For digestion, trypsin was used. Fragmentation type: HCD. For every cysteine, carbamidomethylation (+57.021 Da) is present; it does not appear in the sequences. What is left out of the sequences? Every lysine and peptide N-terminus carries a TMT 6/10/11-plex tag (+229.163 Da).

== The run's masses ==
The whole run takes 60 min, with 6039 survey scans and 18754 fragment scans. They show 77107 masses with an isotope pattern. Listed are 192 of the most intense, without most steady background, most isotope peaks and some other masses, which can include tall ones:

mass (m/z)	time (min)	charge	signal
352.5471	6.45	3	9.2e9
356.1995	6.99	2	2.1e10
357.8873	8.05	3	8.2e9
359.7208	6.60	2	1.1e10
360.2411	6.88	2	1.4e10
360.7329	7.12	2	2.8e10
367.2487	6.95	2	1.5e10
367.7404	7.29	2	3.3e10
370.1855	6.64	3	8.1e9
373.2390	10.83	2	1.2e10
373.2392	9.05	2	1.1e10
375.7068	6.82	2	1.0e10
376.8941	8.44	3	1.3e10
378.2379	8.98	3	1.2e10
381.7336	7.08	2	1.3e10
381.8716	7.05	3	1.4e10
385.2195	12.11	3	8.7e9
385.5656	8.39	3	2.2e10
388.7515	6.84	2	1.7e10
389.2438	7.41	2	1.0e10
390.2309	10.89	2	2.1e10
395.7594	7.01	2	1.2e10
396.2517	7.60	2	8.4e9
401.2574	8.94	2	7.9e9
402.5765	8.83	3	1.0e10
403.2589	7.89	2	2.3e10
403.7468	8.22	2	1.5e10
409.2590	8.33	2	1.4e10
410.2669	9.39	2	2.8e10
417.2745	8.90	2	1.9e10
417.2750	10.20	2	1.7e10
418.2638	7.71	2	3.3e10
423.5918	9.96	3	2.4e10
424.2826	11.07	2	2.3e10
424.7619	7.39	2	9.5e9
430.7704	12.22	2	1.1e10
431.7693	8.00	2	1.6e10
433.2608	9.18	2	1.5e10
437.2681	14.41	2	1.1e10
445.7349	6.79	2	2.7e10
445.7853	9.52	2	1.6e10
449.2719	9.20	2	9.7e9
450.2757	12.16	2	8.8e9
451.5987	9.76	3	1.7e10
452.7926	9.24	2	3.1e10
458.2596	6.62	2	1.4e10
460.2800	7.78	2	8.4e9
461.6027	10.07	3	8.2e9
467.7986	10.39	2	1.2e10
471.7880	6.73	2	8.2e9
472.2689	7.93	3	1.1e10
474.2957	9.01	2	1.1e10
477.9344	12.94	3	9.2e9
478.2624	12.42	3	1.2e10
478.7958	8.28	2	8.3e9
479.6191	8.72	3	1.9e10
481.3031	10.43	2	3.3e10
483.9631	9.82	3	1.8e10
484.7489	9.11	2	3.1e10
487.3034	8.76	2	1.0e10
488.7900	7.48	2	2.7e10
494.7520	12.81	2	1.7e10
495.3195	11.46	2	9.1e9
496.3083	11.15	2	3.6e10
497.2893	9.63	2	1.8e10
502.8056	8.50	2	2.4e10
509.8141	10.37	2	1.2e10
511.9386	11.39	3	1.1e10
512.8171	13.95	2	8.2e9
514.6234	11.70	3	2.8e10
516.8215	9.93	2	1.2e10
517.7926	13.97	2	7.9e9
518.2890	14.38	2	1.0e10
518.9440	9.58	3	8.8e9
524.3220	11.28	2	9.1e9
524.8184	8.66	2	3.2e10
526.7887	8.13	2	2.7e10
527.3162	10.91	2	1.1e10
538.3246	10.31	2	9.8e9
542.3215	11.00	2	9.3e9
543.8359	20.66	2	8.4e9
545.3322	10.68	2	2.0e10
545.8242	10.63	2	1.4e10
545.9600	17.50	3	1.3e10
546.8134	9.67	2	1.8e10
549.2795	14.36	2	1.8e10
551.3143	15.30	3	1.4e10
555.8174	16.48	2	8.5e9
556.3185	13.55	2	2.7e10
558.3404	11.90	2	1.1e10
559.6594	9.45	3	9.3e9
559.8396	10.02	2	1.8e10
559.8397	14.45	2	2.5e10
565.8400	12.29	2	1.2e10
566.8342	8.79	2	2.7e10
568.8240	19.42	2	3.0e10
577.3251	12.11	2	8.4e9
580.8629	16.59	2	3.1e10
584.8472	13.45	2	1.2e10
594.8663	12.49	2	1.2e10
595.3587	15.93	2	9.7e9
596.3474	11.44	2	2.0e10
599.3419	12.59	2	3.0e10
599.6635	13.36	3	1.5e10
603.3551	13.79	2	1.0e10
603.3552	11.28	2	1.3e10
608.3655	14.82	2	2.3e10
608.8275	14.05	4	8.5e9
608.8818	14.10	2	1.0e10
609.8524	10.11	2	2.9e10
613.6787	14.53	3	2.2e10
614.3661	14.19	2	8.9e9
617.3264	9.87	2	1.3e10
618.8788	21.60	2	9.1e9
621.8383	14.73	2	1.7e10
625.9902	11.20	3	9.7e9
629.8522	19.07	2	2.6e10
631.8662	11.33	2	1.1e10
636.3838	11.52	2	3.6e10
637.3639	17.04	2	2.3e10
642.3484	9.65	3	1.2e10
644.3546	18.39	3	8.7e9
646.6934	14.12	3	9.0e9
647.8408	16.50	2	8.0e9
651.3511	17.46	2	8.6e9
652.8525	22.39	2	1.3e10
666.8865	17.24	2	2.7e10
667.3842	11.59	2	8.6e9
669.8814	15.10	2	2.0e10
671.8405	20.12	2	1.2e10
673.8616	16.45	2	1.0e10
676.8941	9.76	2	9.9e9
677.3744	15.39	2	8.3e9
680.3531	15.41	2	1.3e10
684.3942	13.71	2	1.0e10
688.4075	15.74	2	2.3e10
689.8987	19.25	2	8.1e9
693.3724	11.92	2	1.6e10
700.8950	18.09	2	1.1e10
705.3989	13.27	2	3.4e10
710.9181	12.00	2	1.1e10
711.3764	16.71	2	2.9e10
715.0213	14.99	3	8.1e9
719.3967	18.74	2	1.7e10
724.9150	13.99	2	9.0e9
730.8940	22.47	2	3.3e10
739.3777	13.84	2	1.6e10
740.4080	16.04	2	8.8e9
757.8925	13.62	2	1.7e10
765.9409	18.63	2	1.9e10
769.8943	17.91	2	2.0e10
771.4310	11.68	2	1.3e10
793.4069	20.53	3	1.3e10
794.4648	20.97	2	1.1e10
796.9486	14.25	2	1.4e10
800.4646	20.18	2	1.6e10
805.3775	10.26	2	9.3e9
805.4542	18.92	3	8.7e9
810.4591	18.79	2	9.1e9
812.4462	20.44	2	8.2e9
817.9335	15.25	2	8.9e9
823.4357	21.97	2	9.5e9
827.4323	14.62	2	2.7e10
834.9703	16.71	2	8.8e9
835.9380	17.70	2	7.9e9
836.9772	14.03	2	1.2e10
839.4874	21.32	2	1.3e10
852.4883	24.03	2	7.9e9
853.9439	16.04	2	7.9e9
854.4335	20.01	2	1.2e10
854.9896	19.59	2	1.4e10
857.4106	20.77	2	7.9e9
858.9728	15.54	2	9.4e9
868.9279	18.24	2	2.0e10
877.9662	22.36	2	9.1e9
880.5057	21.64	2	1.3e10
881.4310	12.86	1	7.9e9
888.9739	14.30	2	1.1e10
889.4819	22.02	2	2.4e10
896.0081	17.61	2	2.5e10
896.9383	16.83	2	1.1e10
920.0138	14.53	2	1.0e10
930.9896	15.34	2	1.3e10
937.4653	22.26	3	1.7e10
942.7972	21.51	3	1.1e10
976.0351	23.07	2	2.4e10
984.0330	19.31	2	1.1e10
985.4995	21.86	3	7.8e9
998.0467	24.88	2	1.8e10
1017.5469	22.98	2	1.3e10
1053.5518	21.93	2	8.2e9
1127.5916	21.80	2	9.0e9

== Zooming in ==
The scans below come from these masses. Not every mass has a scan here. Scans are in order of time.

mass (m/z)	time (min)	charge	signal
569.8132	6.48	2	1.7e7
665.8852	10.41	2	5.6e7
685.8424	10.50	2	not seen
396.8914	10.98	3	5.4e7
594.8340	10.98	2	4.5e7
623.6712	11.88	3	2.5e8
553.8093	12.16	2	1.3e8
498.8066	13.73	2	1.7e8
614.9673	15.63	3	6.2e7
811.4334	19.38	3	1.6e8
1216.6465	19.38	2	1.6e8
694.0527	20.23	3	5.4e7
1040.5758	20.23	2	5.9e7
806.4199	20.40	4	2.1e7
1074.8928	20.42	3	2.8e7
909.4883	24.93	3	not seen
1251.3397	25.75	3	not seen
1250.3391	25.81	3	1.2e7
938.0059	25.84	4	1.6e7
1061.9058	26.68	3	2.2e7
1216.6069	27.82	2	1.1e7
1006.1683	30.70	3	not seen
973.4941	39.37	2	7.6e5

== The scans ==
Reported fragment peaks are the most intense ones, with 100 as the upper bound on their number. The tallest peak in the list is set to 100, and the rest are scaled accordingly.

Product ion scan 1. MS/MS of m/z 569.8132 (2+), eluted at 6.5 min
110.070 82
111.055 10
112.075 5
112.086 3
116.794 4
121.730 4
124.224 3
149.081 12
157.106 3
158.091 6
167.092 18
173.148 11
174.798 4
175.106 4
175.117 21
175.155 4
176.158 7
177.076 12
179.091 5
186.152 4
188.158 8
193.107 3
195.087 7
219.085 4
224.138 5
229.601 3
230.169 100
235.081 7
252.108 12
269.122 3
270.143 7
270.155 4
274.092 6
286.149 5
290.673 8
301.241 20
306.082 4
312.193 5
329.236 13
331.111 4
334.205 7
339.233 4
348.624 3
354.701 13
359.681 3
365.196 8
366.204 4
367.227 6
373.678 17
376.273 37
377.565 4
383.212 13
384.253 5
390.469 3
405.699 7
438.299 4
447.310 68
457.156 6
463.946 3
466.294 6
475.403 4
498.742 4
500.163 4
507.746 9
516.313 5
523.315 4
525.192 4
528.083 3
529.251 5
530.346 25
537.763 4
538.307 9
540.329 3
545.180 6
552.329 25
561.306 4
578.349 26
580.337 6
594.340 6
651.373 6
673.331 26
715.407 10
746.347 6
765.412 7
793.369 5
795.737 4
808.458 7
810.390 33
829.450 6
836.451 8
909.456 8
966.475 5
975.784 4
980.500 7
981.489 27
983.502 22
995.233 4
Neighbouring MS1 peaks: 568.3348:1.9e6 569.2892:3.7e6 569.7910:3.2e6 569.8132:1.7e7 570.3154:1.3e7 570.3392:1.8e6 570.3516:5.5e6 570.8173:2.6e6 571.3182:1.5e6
Likeliest peptide: VHGGAGGAQR (0.99)
Peak labels: intact tag (230.169), immonium H (110.070), y9 (810.390), y8 (673.331), y1 (175.117), a1 (301.241), b7^2 (383.212), b6^2 (354.701), b1 (329.236), int(HGG) (252.108), b8 (836.451), y9^2 (405.699), a8 (808.458), b7 (765.412), b4 (580.337), y1-NH3 (158.091), b5 (651.373), b2 (466.294), y2-NH3 (286.149), y9-NH3 (793.369), b3 (523.315), a2 (438.299), immonium R-NH3 (112.086), y1-H2O (157.106)

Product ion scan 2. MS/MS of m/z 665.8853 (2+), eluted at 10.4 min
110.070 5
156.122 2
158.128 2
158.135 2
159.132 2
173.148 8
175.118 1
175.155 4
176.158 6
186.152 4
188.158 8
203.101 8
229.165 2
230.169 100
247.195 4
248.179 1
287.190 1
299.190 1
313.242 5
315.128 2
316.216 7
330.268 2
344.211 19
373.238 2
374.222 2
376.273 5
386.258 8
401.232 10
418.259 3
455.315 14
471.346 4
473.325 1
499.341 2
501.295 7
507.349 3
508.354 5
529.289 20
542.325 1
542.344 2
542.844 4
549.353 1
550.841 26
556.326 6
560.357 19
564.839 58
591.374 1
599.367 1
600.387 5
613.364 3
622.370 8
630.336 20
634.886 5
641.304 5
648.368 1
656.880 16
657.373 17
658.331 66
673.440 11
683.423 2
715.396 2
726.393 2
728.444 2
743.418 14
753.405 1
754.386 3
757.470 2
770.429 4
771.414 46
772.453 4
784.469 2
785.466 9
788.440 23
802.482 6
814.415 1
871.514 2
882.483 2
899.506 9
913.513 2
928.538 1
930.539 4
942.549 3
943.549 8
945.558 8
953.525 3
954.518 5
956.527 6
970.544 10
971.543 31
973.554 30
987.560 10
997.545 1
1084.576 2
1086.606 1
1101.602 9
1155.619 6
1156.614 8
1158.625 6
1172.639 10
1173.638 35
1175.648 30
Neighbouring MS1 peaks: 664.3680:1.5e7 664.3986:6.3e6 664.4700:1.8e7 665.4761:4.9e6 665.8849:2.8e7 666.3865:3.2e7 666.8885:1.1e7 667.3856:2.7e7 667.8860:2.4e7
Likeliest peptide: NGQEIKPS (0.99)
Peak labels: intact tag (230.169), b4 (658.331), b6^2 (564.839), b5 (771.414), b3 (529.289), a4 (630.336), y3 (560.357), b1 (344.211), p-NH3^2 (657.373), p-H2O^2 (656.880), a5 (743.418), int(KP) (455.315), y4 (673.440), b2 (401.232), y7 (987.560), y2 (203.101), a1 (316.216), a3 (501.295), y5 (802.482), b6-NH3^2 (556.326), b4-NH3 (641.304), int(EIK) (600.387), int(IK) (471.346), y6 (930.539), b7^2 (613.364), b5-NH3 (754.386), int(GQE) (315.128), y5-H2O (784.469), int(QEIK) (728.444), y3-H2O (542.344), y6-NH3 (913.513), a2 (373.238), b5-H2O (753.405)

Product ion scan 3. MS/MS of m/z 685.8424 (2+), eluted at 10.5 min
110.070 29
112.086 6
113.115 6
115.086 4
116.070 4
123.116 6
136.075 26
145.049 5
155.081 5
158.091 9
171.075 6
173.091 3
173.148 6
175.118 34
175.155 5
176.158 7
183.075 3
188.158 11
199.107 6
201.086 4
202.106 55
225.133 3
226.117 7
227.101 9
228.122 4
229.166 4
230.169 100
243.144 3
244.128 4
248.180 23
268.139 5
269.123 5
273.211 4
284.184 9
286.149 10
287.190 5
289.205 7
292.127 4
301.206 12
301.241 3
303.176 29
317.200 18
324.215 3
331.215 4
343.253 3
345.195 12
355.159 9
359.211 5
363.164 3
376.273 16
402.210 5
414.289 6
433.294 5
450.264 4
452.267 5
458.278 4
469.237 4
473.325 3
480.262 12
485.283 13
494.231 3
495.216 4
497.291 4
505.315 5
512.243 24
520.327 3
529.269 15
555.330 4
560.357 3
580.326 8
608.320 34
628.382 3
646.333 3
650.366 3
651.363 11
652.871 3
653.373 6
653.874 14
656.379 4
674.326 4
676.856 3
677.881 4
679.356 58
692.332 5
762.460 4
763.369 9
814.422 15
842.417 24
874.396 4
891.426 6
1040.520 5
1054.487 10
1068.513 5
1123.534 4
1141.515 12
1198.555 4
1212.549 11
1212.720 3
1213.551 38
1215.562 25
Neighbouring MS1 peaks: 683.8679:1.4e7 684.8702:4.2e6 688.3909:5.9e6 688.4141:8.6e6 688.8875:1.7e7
Likeliest peptide: SYQAYPEQR (0.99)
Peak labels: intact tag (230.169), b4 (679.356), y1 (175.118), b3 (608.320), y2 (303.176), immonium Y (136.075), y4-NH3 (512.243), b5 (842.417), b1 (317.200), y4 (529.269), a5 (814.422), b2 (480.262), a4 (651.363), y8 (1054.487), y2-NH3 (286.149), int(PEQ) (355.159), y1-NH3 (158.091), y6 (763.369), a3 (580.326), a1 (289.205), y7 (891.426), immonium R-NH3 (112.086), a2 (452.267), b7 (1068.513), y5 (692.332), a7 (1040.520), y5-H2O (674.326), y7-NH3 (874.396), int(YQA) (363.164)

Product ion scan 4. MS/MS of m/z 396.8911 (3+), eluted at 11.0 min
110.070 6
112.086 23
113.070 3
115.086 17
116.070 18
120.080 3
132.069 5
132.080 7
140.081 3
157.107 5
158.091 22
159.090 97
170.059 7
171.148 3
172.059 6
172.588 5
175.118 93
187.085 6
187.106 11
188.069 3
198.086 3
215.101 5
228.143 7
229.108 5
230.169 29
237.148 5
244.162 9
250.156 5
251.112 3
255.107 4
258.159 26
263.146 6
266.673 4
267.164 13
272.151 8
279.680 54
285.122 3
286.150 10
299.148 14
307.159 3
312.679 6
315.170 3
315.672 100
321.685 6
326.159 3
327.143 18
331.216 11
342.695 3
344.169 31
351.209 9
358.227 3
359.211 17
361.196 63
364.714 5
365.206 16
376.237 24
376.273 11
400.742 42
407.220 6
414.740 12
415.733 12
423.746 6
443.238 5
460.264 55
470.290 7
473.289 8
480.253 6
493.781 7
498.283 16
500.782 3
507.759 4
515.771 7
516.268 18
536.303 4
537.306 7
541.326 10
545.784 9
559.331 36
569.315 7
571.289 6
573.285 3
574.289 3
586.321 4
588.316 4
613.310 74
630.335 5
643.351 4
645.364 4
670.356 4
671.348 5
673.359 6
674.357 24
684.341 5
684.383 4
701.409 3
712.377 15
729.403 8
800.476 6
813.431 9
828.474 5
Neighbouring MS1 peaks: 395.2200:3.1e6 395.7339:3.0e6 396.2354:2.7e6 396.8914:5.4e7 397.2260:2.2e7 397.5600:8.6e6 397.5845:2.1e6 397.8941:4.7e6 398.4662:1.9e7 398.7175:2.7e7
Likeliest peptide: ERDVVWR (0.99)
Peak labels: b3^2 (315.672), immonium W (159.090), y1 (175.118), b3-NH3 (613.310), y2 (361.196), y3 (460.264), y4 (559.331), y2-NH3 (344.169), intact tag (230.169), b2^2 (258.159), y5 (674.357), immonium R-NH3 (112.086), y1-NH3 (158.091), b1 (359.211), b2-NH3 (498.283), b4^2 (365.206), b4-NH3 (712.377), b5^2 (414.740), y6^2 (415.733), a1 (331.216), int(DV-CO) (187.106), y6-NH3 (813.431), b4 (729.403), a5 (800.476), y6-NH3^2 (407.220), b3 (630.335), b5 (828.474), y3-NH3 (443.238), y1-H2O (157.107), y2-NH3^2 (172.588), int(DV) (215.101), a4 (701.409), b3-NH3^2 (307.159)

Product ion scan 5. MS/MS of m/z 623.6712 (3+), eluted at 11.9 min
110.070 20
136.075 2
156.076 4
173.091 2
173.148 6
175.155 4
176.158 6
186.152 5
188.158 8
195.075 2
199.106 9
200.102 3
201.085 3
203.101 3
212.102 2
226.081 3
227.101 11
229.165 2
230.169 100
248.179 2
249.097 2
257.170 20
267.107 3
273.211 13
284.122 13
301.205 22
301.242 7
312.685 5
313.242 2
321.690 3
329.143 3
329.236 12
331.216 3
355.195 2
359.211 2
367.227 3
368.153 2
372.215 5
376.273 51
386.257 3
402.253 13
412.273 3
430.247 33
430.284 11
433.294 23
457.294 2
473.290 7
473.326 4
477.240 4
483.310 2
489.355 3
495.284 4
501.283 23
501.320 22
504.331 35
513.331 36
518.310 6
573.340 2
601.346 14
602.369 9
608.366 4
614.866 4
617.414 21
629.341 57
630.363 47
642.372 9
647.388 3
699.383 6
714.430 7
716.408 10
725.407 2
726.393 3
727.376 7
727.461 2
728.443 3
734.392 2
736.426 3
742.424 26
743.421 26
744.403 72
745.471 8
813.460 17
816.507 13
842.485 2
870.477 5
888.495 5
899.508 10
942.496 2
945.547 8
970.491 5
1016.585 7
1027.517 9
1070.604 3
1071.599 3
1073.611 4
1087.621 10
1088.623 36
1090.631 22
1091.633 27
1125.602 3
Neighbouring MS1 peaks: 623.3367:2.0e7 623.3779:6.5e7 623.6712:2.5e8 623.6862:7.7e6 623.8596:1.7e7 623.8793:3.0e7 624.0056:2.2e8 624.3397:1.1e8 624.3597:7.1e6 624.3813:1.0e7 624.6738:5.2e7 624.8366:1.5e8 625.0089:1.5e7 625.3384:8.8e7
Likeliest peptide: VTAENPEGVTEHK (0.99)
Peak labels: intact tag (230.169), b5 (744.403), y1 (376.273), b4 (630.363), y2 (513.331), y4 (743.421), b3 (501.320), immonium H (110.070), y2^2 (257.170), int(PEG) (284.122), b1 (329.236), b2 (430.284), y6 (899.508), a5 (716.408), y3 (642.372), a4 (602.369), b8 (1027.517), a1 (301.242), b5-NH3 (727.376), b7 (970.491), y3-H2O^2 (312.685), y4^2 (372.215), a3 (473.326), y8 (1125.602), b5-H2O (726.393), y3^2 (321.690), b2-H2O (412.273), y4-H2O (725.407), y5 (842.485), a7 (942.496), b3-H2O (483.310), int(TEH) (368.153)
Apparently also in the isolation window: AEAQIAGK (2+), giving b2 (430.247), y2 (433.294), b3 (501.283), y3 (504.331), y4 (617.414), b4 (629.341), b5 (742.424), y5 (745.471), b6 (813.460), y6 (816.507), b7 (870.477), y7 (945.547)

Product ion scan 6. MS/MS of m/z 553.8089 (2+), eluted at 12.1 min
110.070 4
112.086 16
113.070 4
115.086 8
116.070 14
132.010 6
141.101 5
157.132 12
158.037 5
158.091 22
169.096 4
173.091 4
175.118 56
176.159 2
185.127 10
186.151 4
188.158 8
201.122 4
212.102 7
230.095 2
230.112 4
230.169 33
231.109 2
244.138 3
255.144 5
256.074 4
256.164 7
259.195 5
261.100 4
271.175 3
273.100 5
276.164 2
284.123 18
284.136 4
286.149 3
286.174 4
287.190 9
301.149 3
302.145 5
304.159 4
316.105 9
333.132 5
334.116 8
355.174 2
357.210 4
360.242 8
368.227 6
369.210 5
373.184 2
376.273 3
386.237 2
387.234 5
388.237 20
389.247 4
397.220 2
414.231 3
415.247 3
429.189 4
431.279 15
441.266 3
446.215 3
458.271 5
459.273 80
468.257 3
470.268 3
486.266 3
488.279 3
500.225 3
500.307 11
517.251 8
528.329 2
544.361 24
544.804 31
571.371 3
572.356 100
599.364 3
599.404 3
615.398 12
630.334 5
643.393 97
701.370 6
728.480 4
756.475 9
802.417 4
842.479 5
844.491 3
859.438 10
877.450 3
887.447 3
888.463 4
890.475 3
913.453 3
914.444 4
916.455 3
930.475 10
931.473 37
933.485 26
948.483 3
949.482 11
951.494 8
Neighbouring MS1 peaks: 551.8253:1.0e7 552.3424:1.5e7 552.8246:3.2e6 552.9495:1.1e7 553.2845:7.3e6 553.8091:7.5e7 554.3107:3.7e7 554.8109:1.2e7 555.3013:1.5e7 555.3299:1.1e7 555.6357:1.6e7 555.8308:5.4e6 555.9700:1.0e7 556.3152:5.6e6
Likeliest peptide: unidentified

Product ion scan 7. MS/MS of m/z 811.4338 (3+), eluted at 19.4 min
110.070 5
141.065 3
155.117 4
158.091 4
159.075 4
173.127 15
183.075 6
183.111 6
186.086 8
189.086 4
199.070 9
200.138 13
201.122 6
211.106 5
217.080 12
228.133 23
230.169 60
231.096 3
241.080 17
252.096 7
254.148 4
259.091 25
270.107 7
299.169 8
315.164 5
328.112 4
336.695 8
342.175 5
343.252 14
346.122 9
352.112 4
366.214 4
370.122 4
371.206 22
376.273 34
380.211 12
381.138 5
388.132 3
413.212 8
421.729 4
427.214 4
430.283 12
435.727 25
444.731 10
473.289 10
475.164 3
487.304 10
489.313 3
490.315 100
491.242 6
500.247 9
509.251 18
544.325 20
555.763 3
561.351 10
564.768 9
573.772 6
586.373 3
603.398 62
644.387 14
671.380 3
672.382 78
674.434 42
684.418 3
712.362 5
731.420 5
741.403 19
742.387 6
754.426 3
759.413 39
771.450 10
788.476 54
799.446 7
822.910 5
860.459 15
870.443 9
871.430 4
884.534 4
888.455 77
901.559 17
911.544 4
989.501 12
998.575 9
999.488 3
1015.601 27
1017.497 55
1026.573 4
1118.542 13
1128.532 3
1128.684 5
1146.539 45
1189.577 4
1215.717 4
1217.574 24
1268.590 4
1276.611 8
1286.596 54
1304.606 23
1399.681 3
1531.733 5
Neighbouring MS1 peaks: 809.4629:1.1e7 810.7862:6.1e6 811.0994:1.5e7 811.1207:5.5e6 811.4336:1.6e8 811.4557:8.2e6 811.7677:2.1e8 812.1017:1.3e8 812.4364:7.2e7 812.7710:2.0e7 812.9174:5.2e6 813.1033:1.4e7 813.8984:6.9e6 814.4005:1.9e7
Likeliest peptide: LSGGQSEEEASINLNAINK (0.99)
Peak labels: y2 (490.315), b5 (672.382), b7 (888.455), y3 (603.398), intact tag (230.169), b8 (1017.497), b11-H2O (1286.596), y5 (788.476), b9 (1146.539), y4 (674.434), b6 (759.413), y1 (376.273), y7 (1015.601), int(EE) (259.091), b10 (1217.574), b11 (1304.606), int(IN) (228.133), b4 (544.325), b6-H2O (741.403), y6 (901.559), int(EE-H2O) (241.080), int(SI-CO) (173.127), a7 (860.459), b1 (343.252), a5 (644.387), int(IN-CO) (200.138), a9 (1118.542), b2 (430.283), int(SE) (217.080), a8 (989.501), y5-NH3 (771.450), b3 (487.304), y2-NH3 (473.289), int(SE-H2O) (199.070), b7-H2O (870.443), int(SEE) (346.122), y7-NH3 (998.575), int(NLNA) (413.212), a11 (1276.611), int(GQ) (186.086), int(LNA) (299.169), int(SI) (201.122), int(SI-H2O) (183.111), b6-NH3 (742.387), int(NLN) (342.175), a6 (731.420), int(SIN) (315.164), y8 (1128.684), b13 (1531.733), a10 (1189.577), int(SEE-H2O) (328.112), int(SE-CO) (189.086), int(GQ-CO) (158.091), b7-NH3 (871.430), y9 (1215.717), int(EEE-H2O) (370.122), int(AS) (159.075), y6-NH3 (884.534), b9-H2O (1128.532), int(SEEE) (475.164), int(AS-H2O) (141.065), int(EEE) (388.132), int(EE-CO) (231.096), b12-H2O (1399.681), b8-H2O (999.488), y3-NH3 (586.373)

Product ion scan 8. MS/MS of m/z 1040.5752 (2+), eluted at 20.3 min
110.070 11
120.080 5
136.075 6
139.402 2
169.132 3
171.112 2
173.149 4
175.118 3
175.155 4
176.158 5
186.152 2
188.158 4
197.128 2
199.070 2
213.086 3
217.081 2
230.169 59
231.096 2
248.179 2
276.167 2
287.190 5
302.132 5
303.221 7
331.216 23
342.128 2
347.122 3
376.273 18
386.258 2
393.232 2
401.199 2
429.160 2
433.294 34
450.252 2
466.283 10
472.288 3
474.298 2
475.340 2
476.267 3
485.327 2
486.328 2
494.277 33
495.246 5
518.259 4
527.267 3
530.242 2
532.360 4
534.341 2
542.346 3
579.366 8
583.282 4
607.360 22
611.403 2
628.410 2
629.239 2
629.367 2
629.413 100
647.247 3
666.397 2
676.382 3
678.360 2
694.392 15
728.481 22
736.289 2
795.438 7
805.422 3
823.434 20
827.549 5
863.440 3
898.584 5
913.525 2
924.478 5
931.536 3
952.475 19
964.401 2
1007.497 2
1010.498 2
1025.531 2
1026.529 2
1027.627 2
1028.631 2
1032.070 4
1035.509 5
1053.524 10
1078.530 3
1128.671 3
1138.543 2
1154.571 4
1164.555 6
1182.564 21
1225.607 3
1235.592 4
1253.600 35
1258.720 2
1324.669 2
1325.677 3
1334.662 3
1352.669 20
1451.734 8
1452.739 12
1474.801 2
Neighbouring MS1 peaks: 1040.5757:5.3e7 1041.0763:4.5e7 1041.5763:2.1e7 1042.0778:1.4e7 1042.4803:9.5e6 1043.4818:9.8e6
Likeliest peptide: TYLSEETEAVVPVGK (0.99)
Peak labels: y4 (629.413), intact tag (230.169), b9 (1253.600), y2 (433.294), b2 (494.277), b1 (331.216), y5 (728.481), b3 (607.360), b8 (1182.564), b5 (823.434), b10 (1352.669), b6 (952.475), y1 (376.273), b4 (694.392), b11 M+1 (1452.739), b7 (1053.524), a2 (466.283), b11 (1451.734), a3 (579.366), a1 (303.221), a5 (795.438), immonium Y (136.075), b8-H2O (1164.555), y6 (827.549), y7 (898.584), int(TEA) (302.132), a6 (924.478), b7-H2O (1035.509), y3 (532.360), a8 (1154.571), b9-H2O (1235.592), p-NH3^2 (1032.070), a9 (1225.607), int(VP-CO) (169.132), a10 M+1 (1325.677), b10-H2O (1334.662), int(ET-H2O) (213.086), b5-H2O (805.422), b2-H2O (476.267), y9 (1128.671), b4-H2O (676.382), y10^2 (629.367), int(SE) (217.081), y4-H2O (611.403), int(VP) (197.128), a10 (1324.669), y8 M+1 (1028.631), int(ET) (231.096), a7 M+1 (1026.529), y8 (1027.627), int(TEAV) (401.199), int(AV) (171.112), a7 (1025.531), a4 (666.397), int(SE-H2O) (199.070)

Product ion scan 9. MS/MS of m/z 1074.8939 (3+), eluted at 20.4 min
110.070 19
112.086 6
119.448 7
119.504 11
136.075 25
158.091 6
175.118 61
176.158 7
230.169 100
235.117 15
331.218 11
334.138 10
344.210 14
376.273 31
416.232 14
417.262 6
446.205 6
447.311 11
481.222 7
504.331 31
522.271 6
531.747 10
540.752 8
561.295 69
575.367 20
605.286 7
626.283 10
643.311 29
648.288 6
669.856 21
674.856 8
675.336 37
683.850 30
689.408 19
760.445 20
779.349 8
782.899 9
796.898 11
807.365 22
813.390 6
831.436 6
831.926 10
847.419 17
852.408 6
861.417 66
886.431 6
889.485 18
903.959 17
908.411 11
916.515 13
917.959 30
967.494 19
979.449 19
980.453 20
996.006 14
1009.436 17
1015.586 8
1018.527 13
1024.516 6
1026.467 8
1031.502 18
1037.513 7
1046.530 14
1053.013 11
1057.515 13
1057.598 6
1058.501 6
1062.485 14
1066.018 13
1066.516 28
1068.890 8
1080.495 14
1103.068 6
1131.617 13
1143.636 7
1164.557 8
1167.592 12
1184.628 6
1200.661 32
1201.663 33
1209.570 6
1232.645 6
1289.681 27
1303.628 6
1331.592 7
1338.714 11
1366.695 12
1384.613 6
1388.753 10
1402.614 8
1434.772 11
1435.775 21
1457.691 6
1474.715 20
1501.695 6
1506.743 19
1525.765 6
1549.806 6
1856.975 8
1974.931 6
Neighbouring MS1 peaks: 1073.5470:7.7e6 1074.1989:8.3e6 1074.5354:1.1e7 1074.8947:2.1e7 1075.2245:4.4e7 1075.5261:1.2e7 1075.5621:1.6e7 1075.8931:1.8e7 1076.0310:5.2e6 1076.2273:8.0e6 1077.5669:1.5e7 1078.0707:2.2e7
Likeliest peptide: NTCSSTEKPEELVGTLEEANAGAK (0.99)
Peak labels: intact tag (230.169), b11^2 (861.417), b8-NH3^2 (675.336), y3 (504.331), y1 (376.273), b12^2 (917.959), b8^2 (683.850), y11 (1289.681), y6 (760.445), y4 (575.367), y5 (689.408), b13^2 (967.494), y7 (889.485), b7 (1009.436), b15^2 (1046.530), b1 (344.210), b14^2 (996.006), y9 (1131.617), y8 (1018.527), b17^2 (1167.592), b8 (1366.695), b10^2 (796.898), y2 (447.311), y12 (1388.753), p-H2O^3 (1068.890), y16 (1856.975), b5 (779.349), b3 (605.286), b15-H2O^2 (1037.513), b16^2 (1103.068), a2 (417.262), b11-H2O^2 (852.408)

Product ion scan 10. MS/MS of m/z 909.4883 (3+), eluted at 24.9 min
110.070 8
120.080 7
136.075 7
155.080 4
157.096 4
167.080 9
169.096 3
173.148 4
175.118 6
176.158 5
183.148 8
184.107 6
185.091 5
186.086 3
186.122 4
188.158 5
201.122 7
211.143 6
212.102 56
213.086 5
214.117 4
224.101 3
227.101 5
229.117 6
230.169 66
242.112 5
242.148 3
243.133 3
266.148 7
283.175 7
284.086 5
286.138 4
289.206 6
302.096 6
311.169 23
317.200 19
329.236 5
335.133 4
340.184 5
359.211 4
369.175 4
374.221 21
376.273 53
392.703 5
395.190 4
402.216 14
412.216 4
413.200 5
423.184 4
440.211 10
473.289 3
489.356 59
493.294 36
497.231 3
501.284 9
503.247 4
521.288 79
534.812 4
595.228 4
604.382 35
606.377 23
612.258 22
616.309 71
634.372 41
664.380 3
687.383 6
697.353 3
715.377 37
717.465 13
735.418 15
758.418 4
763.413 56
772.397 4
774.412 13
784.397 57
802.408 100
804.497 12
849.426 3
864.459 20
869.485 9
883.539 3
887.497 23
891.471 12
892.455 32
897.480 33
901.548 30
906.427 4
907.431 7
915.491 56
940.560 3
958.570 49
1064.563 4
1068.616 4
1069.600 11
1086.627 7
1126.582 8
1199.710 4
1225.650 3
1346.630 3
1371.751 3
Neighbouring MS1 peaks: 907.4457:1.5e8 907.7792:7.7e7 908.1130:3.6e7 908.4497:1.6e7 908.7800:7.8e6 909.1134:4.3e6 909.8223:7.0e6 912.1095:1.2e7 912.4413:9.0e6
Likeliest peptide: GDVDVSIPNVEGDLQGPSLDIK via the M+1 peak (0.99)
Peak labels: b6 (802.408), b4 (616.309), intact tag (230.169), y2 (489.356), b6-H2O (784.397), b7 (915.491), int(PN) (212.102), y1 (376.273), y7 (958.570), b5 (715.377), y3 (604.382), b7-H2O (897.480), y6 (901.548), int(PNV) (311.169), a7 (887.497), int(PNVEGD) (612.258), a2 (374.221), b2 (402.216), y4 (717.465), a6 (774.412), y5 (804.497), y8-NH3 (1069.600), int(PNVE) (440.211), b3 (501.284), int(PS-H2O) (167.080), int(IP-CO) (183.148), b9 (1126.582), int(SI) (201.122), y8 (1086.627), int(IP) (211.143), int(PN-CO) (184.107), int(VE) (229.117), int(EGD) (302.096), a5 (687.383), int(GPS) (242.112), int(PS) (185.091), int(EGD-H2O) (284.086), int(PSLD) (413.200), y9 (1199.710), y8-H2O^2 (534.812), int(GP) (155.080), y8-H2O (1068.616), int(PS-CO) (157.096), int(NV) (214.117), int(NV-CO) (186.122), int(VEG) (286.138), int(SIPN) (412.216), int(GPS-H2O) (224.101), y11 (1371.751), y6-H2O (883.539), y7-H2O (940.560), int(QG) (186.086), a3 (473.289), int(PNVEG) (497.231), int(LQ) (242.148), b10 (1225.650)

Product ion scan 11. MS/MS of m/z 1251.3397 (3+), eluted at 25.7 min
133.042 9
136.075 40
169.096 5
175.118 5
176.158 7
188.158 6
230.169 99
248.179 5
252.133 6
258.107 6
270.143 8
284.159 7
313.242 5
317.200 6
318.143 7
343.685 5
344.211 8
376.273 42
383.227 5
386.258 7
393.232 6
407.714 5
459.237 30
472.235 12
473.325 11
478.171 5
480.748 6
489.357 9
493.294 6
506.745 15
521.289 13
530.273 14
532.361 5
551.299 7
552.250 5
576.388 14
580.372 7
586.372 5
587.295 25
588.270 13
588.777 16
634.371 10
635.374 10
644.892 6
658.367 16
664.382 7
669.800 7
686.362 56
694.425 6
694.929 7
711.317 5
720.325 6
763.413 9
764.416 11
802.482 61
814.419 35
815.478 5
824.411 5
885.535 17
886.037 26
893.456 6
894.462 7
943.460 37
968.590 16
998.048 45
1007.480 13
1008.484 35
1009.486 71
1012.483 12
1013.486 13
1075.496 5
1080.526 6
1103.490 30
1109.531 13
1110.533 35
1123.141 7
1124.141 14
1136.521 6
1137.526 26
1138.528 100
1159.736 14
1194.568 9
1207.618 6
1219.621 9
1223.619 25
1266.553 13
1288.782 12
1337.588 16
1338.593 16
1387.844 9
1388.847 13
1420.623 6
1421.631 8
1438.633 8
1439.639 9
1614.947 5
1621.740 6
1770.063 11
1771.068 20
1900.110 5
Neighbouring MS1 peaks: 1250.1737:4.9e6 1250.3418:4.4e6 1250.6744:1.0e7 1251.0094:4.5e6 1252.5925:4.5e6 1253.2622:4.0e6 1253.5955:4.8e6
Likeliest peptide: NDAGVQECYATLSVLEPATIVEKPESIK via the M+3 peak (0.99)
Peak labels: intact tag (230.169), y5 (802.482), b5 (686.362), y1 (376.273), immonium Y (136.075), b7 (943.460), b6 (814.419), b2 (459.237), b8 (1103.490), y12^2 M+1 (886.037), b4 (587.295), y12 M+1 (1771.068), y12^2 (885.535), a5 (658.367), b10 M+1 (1338.593), b10 (1337.588), b3 (530.273), y3 (576.388), y6 (1159.736), y8 M+1 (1388.847), b9 (1266.553), y7 (1288.782), y12 (1770.063), immonium C(cam) (133.042), y2 (489.357), y8 (1387.844), b11 M+1 (1439.639), b1 (344.211), int(PAT) (270.143), b11 (1438.633), b11-H2O M+1 (1421.631), y6^2 (580.372), y8^2 M+1 (694.929), int(PAT-H2O) (252.133), b11-H2O (1420.623), y5-NH3^2 (393.232), y8^2 (694.425), y7^2 (644.892), int(PATI) (383.227), a8 (1075.496), int(VEK) (586.372)

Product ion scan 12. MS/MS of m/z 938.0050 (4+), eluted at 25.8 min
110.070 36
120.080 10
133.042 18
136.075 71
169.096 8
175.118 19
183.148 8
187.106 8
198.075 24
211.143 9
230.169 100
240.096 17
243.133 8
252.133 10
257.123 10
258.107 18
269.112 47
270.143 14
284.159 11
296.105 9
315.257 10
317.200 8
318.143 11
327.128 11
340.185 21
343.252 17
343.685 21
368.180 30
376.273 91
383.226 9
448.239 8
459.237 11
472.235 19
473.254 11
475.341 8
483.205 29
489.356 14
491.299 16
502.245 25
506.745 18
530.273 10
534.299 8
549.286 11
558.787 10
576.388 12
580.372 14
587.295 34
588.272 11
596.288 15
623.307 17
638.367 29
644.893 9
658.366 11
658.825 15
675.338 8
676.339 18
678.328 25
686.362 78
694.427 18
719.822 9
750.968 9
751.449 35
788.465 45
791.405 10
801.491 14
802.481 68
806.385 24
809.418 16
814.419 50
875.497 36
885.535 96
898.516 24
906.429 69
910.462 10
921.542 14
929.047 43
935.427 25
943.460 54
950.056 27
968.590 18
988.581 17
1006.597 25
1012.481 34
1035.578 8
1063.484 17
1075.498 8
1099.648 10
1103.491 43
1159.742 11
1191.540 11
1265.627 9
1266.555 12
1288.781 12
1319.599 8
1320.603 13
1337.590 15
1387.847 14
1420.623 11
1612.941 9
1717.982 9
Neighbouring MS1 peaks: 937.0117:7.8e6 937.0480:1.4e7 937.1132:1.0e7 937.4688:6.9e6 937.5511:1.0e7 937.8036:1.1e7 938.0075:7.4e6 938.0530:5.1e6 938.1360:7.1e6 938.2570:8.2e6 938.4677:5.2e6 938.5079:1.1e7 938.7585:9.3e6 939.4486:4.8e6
Likeliest peptide: NDAGVQECYATLSVLEPATIVEKPESIK (0.99)
Peak labels: intact tag (230.169), y12^2 (885.535), y1 (376.273), b5 (686.362), immonium Y (136.075), y5 (802.481), b7 (943.460), b6 (814.419), b8 (1103.491), b4 (587.295), y13^2 (950.056), y14^2 (1006.597), int(LEP) (340.185), immonium C(cam) (133.042), y8^2 (694.427), b10 (1337.590), y2 (489.356), y8 (1387.847), y6^2 (580.372), y10^2 (801.491), int(PAT) (270.143), y3 (576.388), b9 (1266.555), y7 (1288.781), y6 (1159.742), b11-H2O (1420.623), a5 (658.366), b2 (459.237), int(PAT-H2O) (252.133), y16^2 (1099.648), b3 (530.273), int(PATI) (383.226), y7^2 (644.893), y9^2 (750.968), a8 (1075.498)

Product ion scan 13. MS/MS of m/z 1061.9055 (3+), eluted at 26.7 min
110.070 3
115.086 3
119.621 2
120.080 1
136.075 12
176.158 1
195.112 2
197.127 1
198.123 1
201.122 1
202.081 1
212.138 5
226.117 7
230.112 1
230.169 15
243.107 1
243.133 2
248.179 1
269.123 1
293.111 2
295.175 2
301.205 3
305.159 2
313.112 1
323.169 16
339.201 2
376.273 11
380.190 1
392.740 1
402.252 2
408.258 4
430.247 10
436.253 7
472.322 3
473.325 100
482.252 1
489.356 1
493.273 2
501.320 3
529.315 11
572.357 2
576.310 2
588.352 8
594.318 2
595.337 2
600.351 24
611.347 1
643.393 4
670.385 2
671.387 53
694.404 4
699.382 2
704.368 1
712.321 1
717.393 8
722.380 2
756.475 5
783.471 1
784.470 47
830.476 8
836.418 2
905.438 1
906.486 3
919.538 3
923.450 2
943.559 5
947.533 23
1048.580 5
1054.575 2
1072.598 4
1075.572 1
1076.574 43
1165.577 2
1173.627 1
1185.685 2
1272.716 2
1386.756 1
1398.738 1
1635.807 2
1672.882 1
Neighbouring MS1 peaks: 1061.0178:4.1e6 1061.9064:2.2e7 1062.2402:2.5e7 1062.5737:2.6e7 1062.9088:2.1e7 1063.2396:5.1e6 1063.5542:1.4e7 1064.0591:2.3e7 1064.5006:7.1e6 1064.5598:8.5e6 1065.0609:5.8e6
Likeliest peptide: AEVAAIYEPPQIGTQNSLELLEDPK (0.99)
Peak labels: y2 (473.325), b5 (671.387), b6 (784.470), b8 (1076.574), b4 (600.351), b7 (947.533), int(PPQ) (323.169), intact tag (230.169), immonium Y (136.075), b3 (529.315), y1 (376.273), b2 (430.247), y4 (717.393), y3 (588.352), y5 (830.476), int(PQ) (226.117), int(PPQI) (436.253), y6 (943.559), a6 (756.475), a8 (1048.580), y7 (1072.598), a5 (643.393), a3 (501.320), a7 (919.538), b1 (301.205), int(PPQIG) (493.273), int(YE) (293.111), y9 (1272.716), y17^2 (1054.575), int(PQI) (339.201), y8 (1185.685), int(PPQIGT) (594.318), int(LE) (243.133), a4 (572.357), y4-H2O (699.382), int(PP) (195.112), a2 (402.252), b9 (1173.627), int(TQ) (230.112), int(QN) (243.107), y10 (1386.756), y13 (1672.882), int(NS) (202.081), int(PQ-CO) (198.123), b11 (1398.738), int(SL) (201.122)

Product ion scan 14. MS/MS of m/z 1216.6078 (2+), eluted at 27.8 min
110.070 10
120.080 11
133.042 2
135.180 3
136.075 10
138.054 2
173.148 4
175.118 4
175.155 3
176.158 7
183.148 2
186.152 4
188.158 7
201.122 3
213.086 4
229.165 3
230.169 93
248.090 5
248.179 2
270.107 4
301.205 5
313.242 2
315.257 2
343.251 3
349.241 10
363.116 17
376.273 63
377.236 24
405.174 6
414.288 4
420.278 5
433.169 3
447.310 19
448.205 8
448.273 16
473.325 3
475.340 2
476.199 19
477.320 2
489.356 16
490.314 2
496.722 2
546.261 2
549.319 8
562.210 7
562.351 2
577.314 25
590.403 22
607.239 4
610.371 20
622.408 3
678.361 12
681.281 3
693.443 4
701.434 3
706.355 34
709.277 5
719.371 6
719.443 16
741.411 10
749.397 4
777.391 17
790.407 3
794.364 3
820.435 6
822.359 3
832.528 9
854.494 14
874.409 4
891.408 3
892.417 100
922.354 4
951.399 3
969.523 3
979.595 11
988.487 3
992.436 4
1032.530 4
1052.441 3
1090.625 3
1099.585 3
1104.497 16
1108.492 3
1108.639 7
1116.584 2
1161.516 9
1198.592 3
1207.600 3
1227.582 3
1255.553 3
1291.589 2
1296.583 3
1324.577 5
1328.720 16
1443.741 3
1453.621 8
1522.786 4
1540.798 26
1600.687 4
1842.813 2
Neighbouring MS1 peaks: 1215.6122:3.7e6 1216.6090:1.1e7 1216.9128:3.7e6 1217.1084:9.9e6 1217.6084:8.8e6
Likeliest peptide: FAEEADPDGYEFLETLK (0.99)
Peak labels: b6 (892.417), intact tag (230.169), y1 (376.273), b4 (706.355), y11 (1540.798), b3 (577.314), b1 (377.236), y3 (590.403), b5 (777.391), b8 (1104.497), y9 (1328.720), y2 (489.356), b2 (448.273), y4 (719.443), a4 (678.361), y6 (979.595), immonium F (120.080), immonium Y (136.075), a1 (349.241), b9 (1161.516), y5 (832.528), b11 (1453.621), a3 (549.319), int(PDGYE) (562.210), y7 (1108.639), a2 (420.278), int(PDGYEF) (709.277), b10 (1324.577), int(PDG) (270.107), a5 (749.397), int(DP) (213.086), b12 (1600.687), y11-H2O (1522.786), b6-H2O (874.409), a10 (1296.583), p-H2O^2 (1207.600), y4-H2O (701.434), y7-H2O (1090.625), y10 (1443.741), int(PDGY) (433.169), b14 (1842.813)

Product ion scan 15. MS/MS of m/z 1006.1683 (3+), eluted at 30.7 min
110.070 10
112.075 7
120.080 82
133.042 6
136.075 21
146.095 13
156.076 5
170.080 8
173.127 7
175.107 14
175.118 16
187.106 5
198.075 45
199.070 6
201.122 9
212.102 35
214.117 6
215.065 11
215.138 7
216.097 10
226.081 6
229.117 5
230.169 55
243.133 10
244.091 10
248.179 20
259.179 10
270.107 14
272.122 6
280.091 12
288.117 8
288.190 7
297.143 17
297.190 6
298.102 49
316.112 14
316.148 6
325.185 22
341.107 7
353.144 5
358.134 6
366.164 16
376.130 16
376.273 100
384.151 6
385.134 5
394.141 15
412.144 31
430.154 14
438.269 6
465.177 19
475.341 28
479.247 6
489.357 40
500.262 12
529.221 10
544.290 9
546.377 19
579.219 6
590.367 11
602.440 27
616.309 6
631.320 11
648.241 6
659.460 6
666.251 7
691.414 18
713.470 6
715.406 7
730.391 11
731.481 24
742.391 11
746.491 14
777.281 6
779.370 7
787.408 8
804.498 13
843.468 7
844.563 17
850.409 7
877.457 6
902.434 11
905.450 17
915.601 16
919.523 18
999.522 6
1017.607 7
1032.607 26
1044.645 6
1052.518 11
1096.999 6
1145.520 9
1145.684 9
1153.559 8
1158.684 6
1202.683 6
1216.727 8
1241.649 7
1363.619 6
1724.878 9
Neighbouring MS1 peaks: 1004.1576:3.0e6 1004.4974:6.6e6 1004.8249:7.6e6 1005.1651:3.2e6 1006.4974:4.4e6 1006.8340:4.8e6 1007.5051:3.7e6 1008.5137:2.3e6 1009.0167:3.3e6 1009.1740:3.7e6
Likeliest peptide: ANEPTYFTVDCSEAGQGDVSIGIK (0.99)
Peak labels: y1 (376.273), immonium F (120.080), intact tag (230.169), y2 (489.357), immonium Y (136.075), y3 (546.377), b6 (905.450), y5 (746.491), int(SEA-H2O) (270.107), b5 (742.391), b7 (1052.518), b3 (544.290), b8 (1153.559), int(SEA) (288.117), y8 (1017.607), a6 (877.457), int(GDV) (272.122), immonium C(cam) (133.042), y4 (659.460), y10 (1202.683), int(TVD) (316.148), int(GQGD) (358.134)

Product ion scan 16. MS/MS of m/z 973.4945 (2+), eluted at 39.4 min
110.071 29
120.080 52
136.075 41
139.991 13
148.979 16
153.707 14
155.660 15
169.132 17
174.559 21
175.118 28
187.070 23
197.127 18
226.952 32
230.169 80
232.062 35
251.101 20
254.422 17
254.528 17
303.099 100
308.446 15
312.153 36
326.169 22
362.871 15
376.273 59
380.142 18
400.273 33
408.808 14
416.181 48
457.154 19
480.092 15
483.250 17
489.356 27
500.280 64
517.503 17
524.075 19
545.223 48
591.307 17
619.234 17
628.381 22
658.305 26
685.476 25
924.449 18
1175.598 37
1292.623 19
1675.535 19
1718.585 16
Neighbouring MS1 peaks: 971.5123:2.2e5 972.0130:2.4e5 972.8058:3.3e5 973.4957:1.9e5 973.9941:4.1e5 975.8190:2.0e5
Likeliest peptide: no confident match

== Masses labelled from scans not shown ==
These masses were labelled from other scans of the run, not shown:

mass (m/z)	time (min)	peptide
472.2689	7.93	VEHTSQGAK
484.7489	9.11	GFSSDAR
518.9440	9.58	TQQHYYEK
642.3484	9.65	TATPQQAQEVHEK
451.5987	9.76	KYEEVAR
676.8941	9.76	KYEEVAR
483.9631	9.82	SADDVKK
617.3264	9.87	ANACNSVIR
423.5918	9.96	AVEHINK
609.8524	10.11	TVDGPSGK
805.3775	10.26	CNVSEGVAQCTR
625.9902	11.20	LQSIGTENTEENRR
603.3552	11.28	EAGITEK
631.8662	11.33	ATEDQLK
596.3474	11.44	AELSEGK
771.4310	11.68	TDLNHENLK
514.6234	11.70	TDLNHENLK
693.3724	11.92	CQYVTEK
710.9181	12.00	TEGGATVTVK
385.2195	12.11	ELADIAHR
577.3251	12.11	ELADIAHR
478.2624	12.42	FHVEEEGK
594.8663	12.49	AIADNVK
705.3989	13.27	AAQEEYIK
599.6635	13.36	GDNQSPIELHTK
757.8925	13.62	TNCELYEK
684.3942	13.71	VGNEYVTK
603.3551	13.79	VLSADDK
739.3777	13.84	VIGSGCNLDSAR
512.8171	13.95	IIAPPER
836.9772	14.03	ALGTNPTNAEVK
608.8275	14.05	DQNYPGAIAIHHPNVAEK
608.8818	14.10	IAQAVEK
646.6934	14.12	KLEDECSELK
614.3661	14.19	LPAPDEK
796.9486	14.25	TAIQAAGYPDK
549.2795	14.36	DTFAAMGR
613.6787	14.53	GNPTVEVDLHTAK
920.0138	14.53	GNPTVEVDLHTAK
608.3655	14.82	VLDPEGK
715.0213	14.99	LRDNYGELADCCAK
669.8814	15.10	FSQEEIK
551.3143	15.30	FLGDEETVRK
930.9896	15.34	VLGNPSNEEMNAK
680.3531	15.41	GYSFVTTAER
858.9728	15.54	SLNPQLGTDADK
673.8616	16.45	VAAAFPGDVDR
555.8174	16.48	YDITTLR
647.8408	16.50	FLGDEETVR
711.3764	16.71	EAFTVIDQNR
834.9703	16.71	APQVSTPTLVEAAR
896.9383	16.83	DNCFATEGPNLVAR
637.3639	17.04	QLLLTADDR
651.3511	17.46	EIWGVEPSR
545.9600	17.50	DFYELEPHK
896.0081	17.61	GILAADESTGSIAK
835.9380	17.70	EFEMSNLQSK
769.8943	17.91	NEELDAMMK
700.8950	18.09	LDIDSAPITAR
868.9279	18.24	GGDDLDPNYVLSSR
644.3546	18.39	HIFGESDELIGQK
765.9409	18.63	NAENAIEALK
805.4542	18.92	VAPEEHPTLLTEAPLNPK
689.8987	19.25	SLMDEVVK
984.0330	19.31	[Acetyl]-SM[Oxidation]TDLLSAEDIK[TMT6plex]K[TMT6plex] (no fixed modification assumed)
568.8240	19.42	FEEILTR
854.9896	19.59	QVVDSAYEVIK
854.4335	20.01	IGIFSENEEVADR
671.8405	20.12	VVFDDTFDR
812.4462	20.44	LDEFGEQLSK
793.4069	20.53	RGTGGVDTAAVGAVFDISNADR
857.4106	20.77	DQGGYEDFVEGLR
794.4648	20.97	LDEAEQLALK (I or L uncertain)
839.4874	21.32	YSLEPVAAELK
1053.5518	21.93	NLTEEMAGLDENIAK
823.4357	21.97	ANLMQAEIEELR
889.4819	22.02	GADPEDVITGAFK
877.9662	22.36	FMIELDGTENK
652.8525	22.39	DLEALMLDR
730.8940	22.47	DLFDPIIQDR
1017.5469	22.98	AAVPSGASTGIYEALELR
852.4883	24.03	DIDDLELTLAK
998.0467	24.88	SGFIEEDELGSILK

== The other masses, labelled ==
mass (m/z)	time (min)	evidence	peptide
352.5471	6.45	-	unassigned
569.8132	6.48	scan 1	VHGGAGGAQR
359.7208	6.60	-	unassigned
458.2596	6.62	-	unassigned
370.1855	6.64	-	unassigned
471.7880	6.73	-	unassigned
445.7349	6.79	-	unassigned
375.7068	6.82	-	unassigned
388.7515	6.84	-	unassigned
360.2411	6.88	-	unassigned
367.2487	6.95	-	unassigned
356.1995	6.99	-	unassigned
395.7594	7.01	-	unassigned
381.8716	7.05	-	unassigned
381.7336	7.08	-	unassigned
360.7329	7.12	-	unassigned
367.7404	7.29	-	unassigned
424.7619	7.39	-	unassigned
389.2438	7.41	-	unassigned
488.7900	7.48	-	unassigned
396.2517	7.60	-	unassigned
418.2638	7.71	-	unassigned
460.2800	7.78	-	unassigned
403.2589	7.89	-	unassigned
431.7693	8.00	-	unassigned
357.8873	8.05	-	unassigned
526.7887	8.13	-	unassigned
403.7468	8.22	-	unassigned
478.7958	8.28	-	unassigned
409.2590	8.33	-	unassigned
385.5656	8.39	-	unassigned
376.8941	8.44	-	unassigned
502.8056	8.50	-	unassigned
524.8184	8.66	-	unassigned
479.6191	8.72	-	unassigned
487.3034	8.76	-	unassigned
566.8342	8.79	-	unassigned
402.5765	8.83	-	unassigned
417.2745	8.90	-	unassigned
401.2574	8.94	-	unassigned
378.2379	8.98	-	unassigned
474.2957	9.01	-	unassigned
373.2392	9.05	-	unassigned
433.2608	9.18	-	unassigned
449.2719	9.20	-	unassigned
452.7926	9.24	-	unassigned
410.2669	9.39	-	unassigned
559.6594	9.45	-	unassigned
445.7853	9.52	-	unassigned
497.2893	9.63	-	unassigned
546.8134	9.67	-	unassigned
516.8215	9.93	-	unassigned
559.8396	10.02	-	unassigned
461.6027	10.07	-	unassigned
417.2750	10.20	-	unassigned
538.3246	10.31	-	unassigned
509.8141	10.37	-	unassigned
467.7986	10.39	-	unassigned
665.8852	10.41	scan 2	NGQEIKPS
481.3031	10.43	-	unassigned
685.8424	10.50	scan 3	SYQAYPEQR
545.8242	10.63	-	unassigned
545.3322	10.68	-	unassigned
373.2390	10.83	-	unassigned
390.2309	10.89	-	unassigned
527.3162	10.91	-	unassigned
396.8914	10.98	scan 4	ERDVVWR
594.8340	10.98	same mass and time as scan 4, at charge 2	ERDVVWR
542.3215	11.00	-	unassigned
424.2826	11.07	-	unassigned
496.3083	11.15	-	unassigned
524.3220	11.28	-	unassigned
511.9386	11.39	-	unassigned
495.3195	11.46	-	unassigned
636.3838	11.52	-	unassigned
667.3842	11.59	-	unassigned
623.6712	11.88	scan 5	VTAENPEGVTEHK
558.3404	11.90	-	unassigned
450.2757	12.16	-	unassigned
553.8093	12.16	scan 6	unassigned
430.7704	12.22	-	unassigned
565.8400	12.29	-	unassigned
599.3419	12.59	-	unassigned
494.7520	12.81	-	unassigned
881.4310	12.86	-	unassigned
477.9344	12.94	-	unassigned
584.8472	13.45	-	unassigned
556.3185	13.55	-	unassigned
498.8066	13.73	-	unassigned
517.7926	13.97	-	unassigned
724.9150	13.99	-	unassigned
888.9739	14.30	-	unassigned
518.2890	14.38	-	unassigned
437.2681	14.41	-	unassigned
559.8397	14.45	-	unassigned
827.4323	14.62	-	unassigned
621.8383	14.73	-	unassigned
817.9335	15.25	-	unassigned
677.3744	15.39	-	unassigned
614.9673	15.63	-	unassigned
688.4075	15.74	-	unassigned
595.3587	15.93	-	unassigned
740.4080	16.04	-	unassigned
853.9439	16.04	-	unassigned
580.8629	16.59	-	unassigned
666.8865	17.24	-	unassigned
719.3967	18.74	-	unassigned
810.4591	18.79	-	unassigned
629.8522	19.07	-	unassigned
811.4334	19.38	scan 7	LSGGQSEEEASINLNAINK
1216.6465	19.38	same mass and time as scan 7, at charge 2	LSGGQSEEEASINLNAINK
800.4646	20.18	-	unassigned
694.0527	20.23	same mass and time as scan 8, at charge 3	TYLSEETEAVVPVGK
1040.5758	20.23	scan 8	TYLSEETEAVVPVGK
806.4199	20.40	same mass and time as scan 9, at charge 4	NTCSSTEKPEELVGTLEEANAGAK
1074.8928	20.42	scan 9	NTCSSTEKPEELVGTLEEANAGAK
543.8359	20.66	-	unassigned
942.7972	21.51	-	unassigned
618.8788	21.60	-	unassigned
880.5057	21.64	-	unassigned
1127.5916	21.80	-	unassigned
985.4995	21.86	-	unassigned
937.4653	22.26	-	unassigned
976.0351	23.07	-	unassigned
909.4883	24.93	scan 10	GDVDVSIPNVEGDLQGPSLDIK via the M+1 peak
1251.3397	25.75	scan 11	NDAGVQECYATLSVLEPATIVEKPESIK via the M+3 peak
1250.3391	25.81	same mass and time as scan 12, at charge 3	NDAGVQECYATLSVLEPATIVEKPESIK
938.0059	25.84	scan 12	NDAGVQECYATLSVLEPATIVEKPESIK
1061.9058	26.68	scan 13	AEVAAIYEPPQIGTQNSLELLEDPK
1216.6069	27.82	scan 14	FAEEADPDGYEFLETLK
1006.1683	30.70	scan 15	ANEPTYFTVDCSEAGQGDVSIGIK
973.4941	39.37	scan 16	unassigned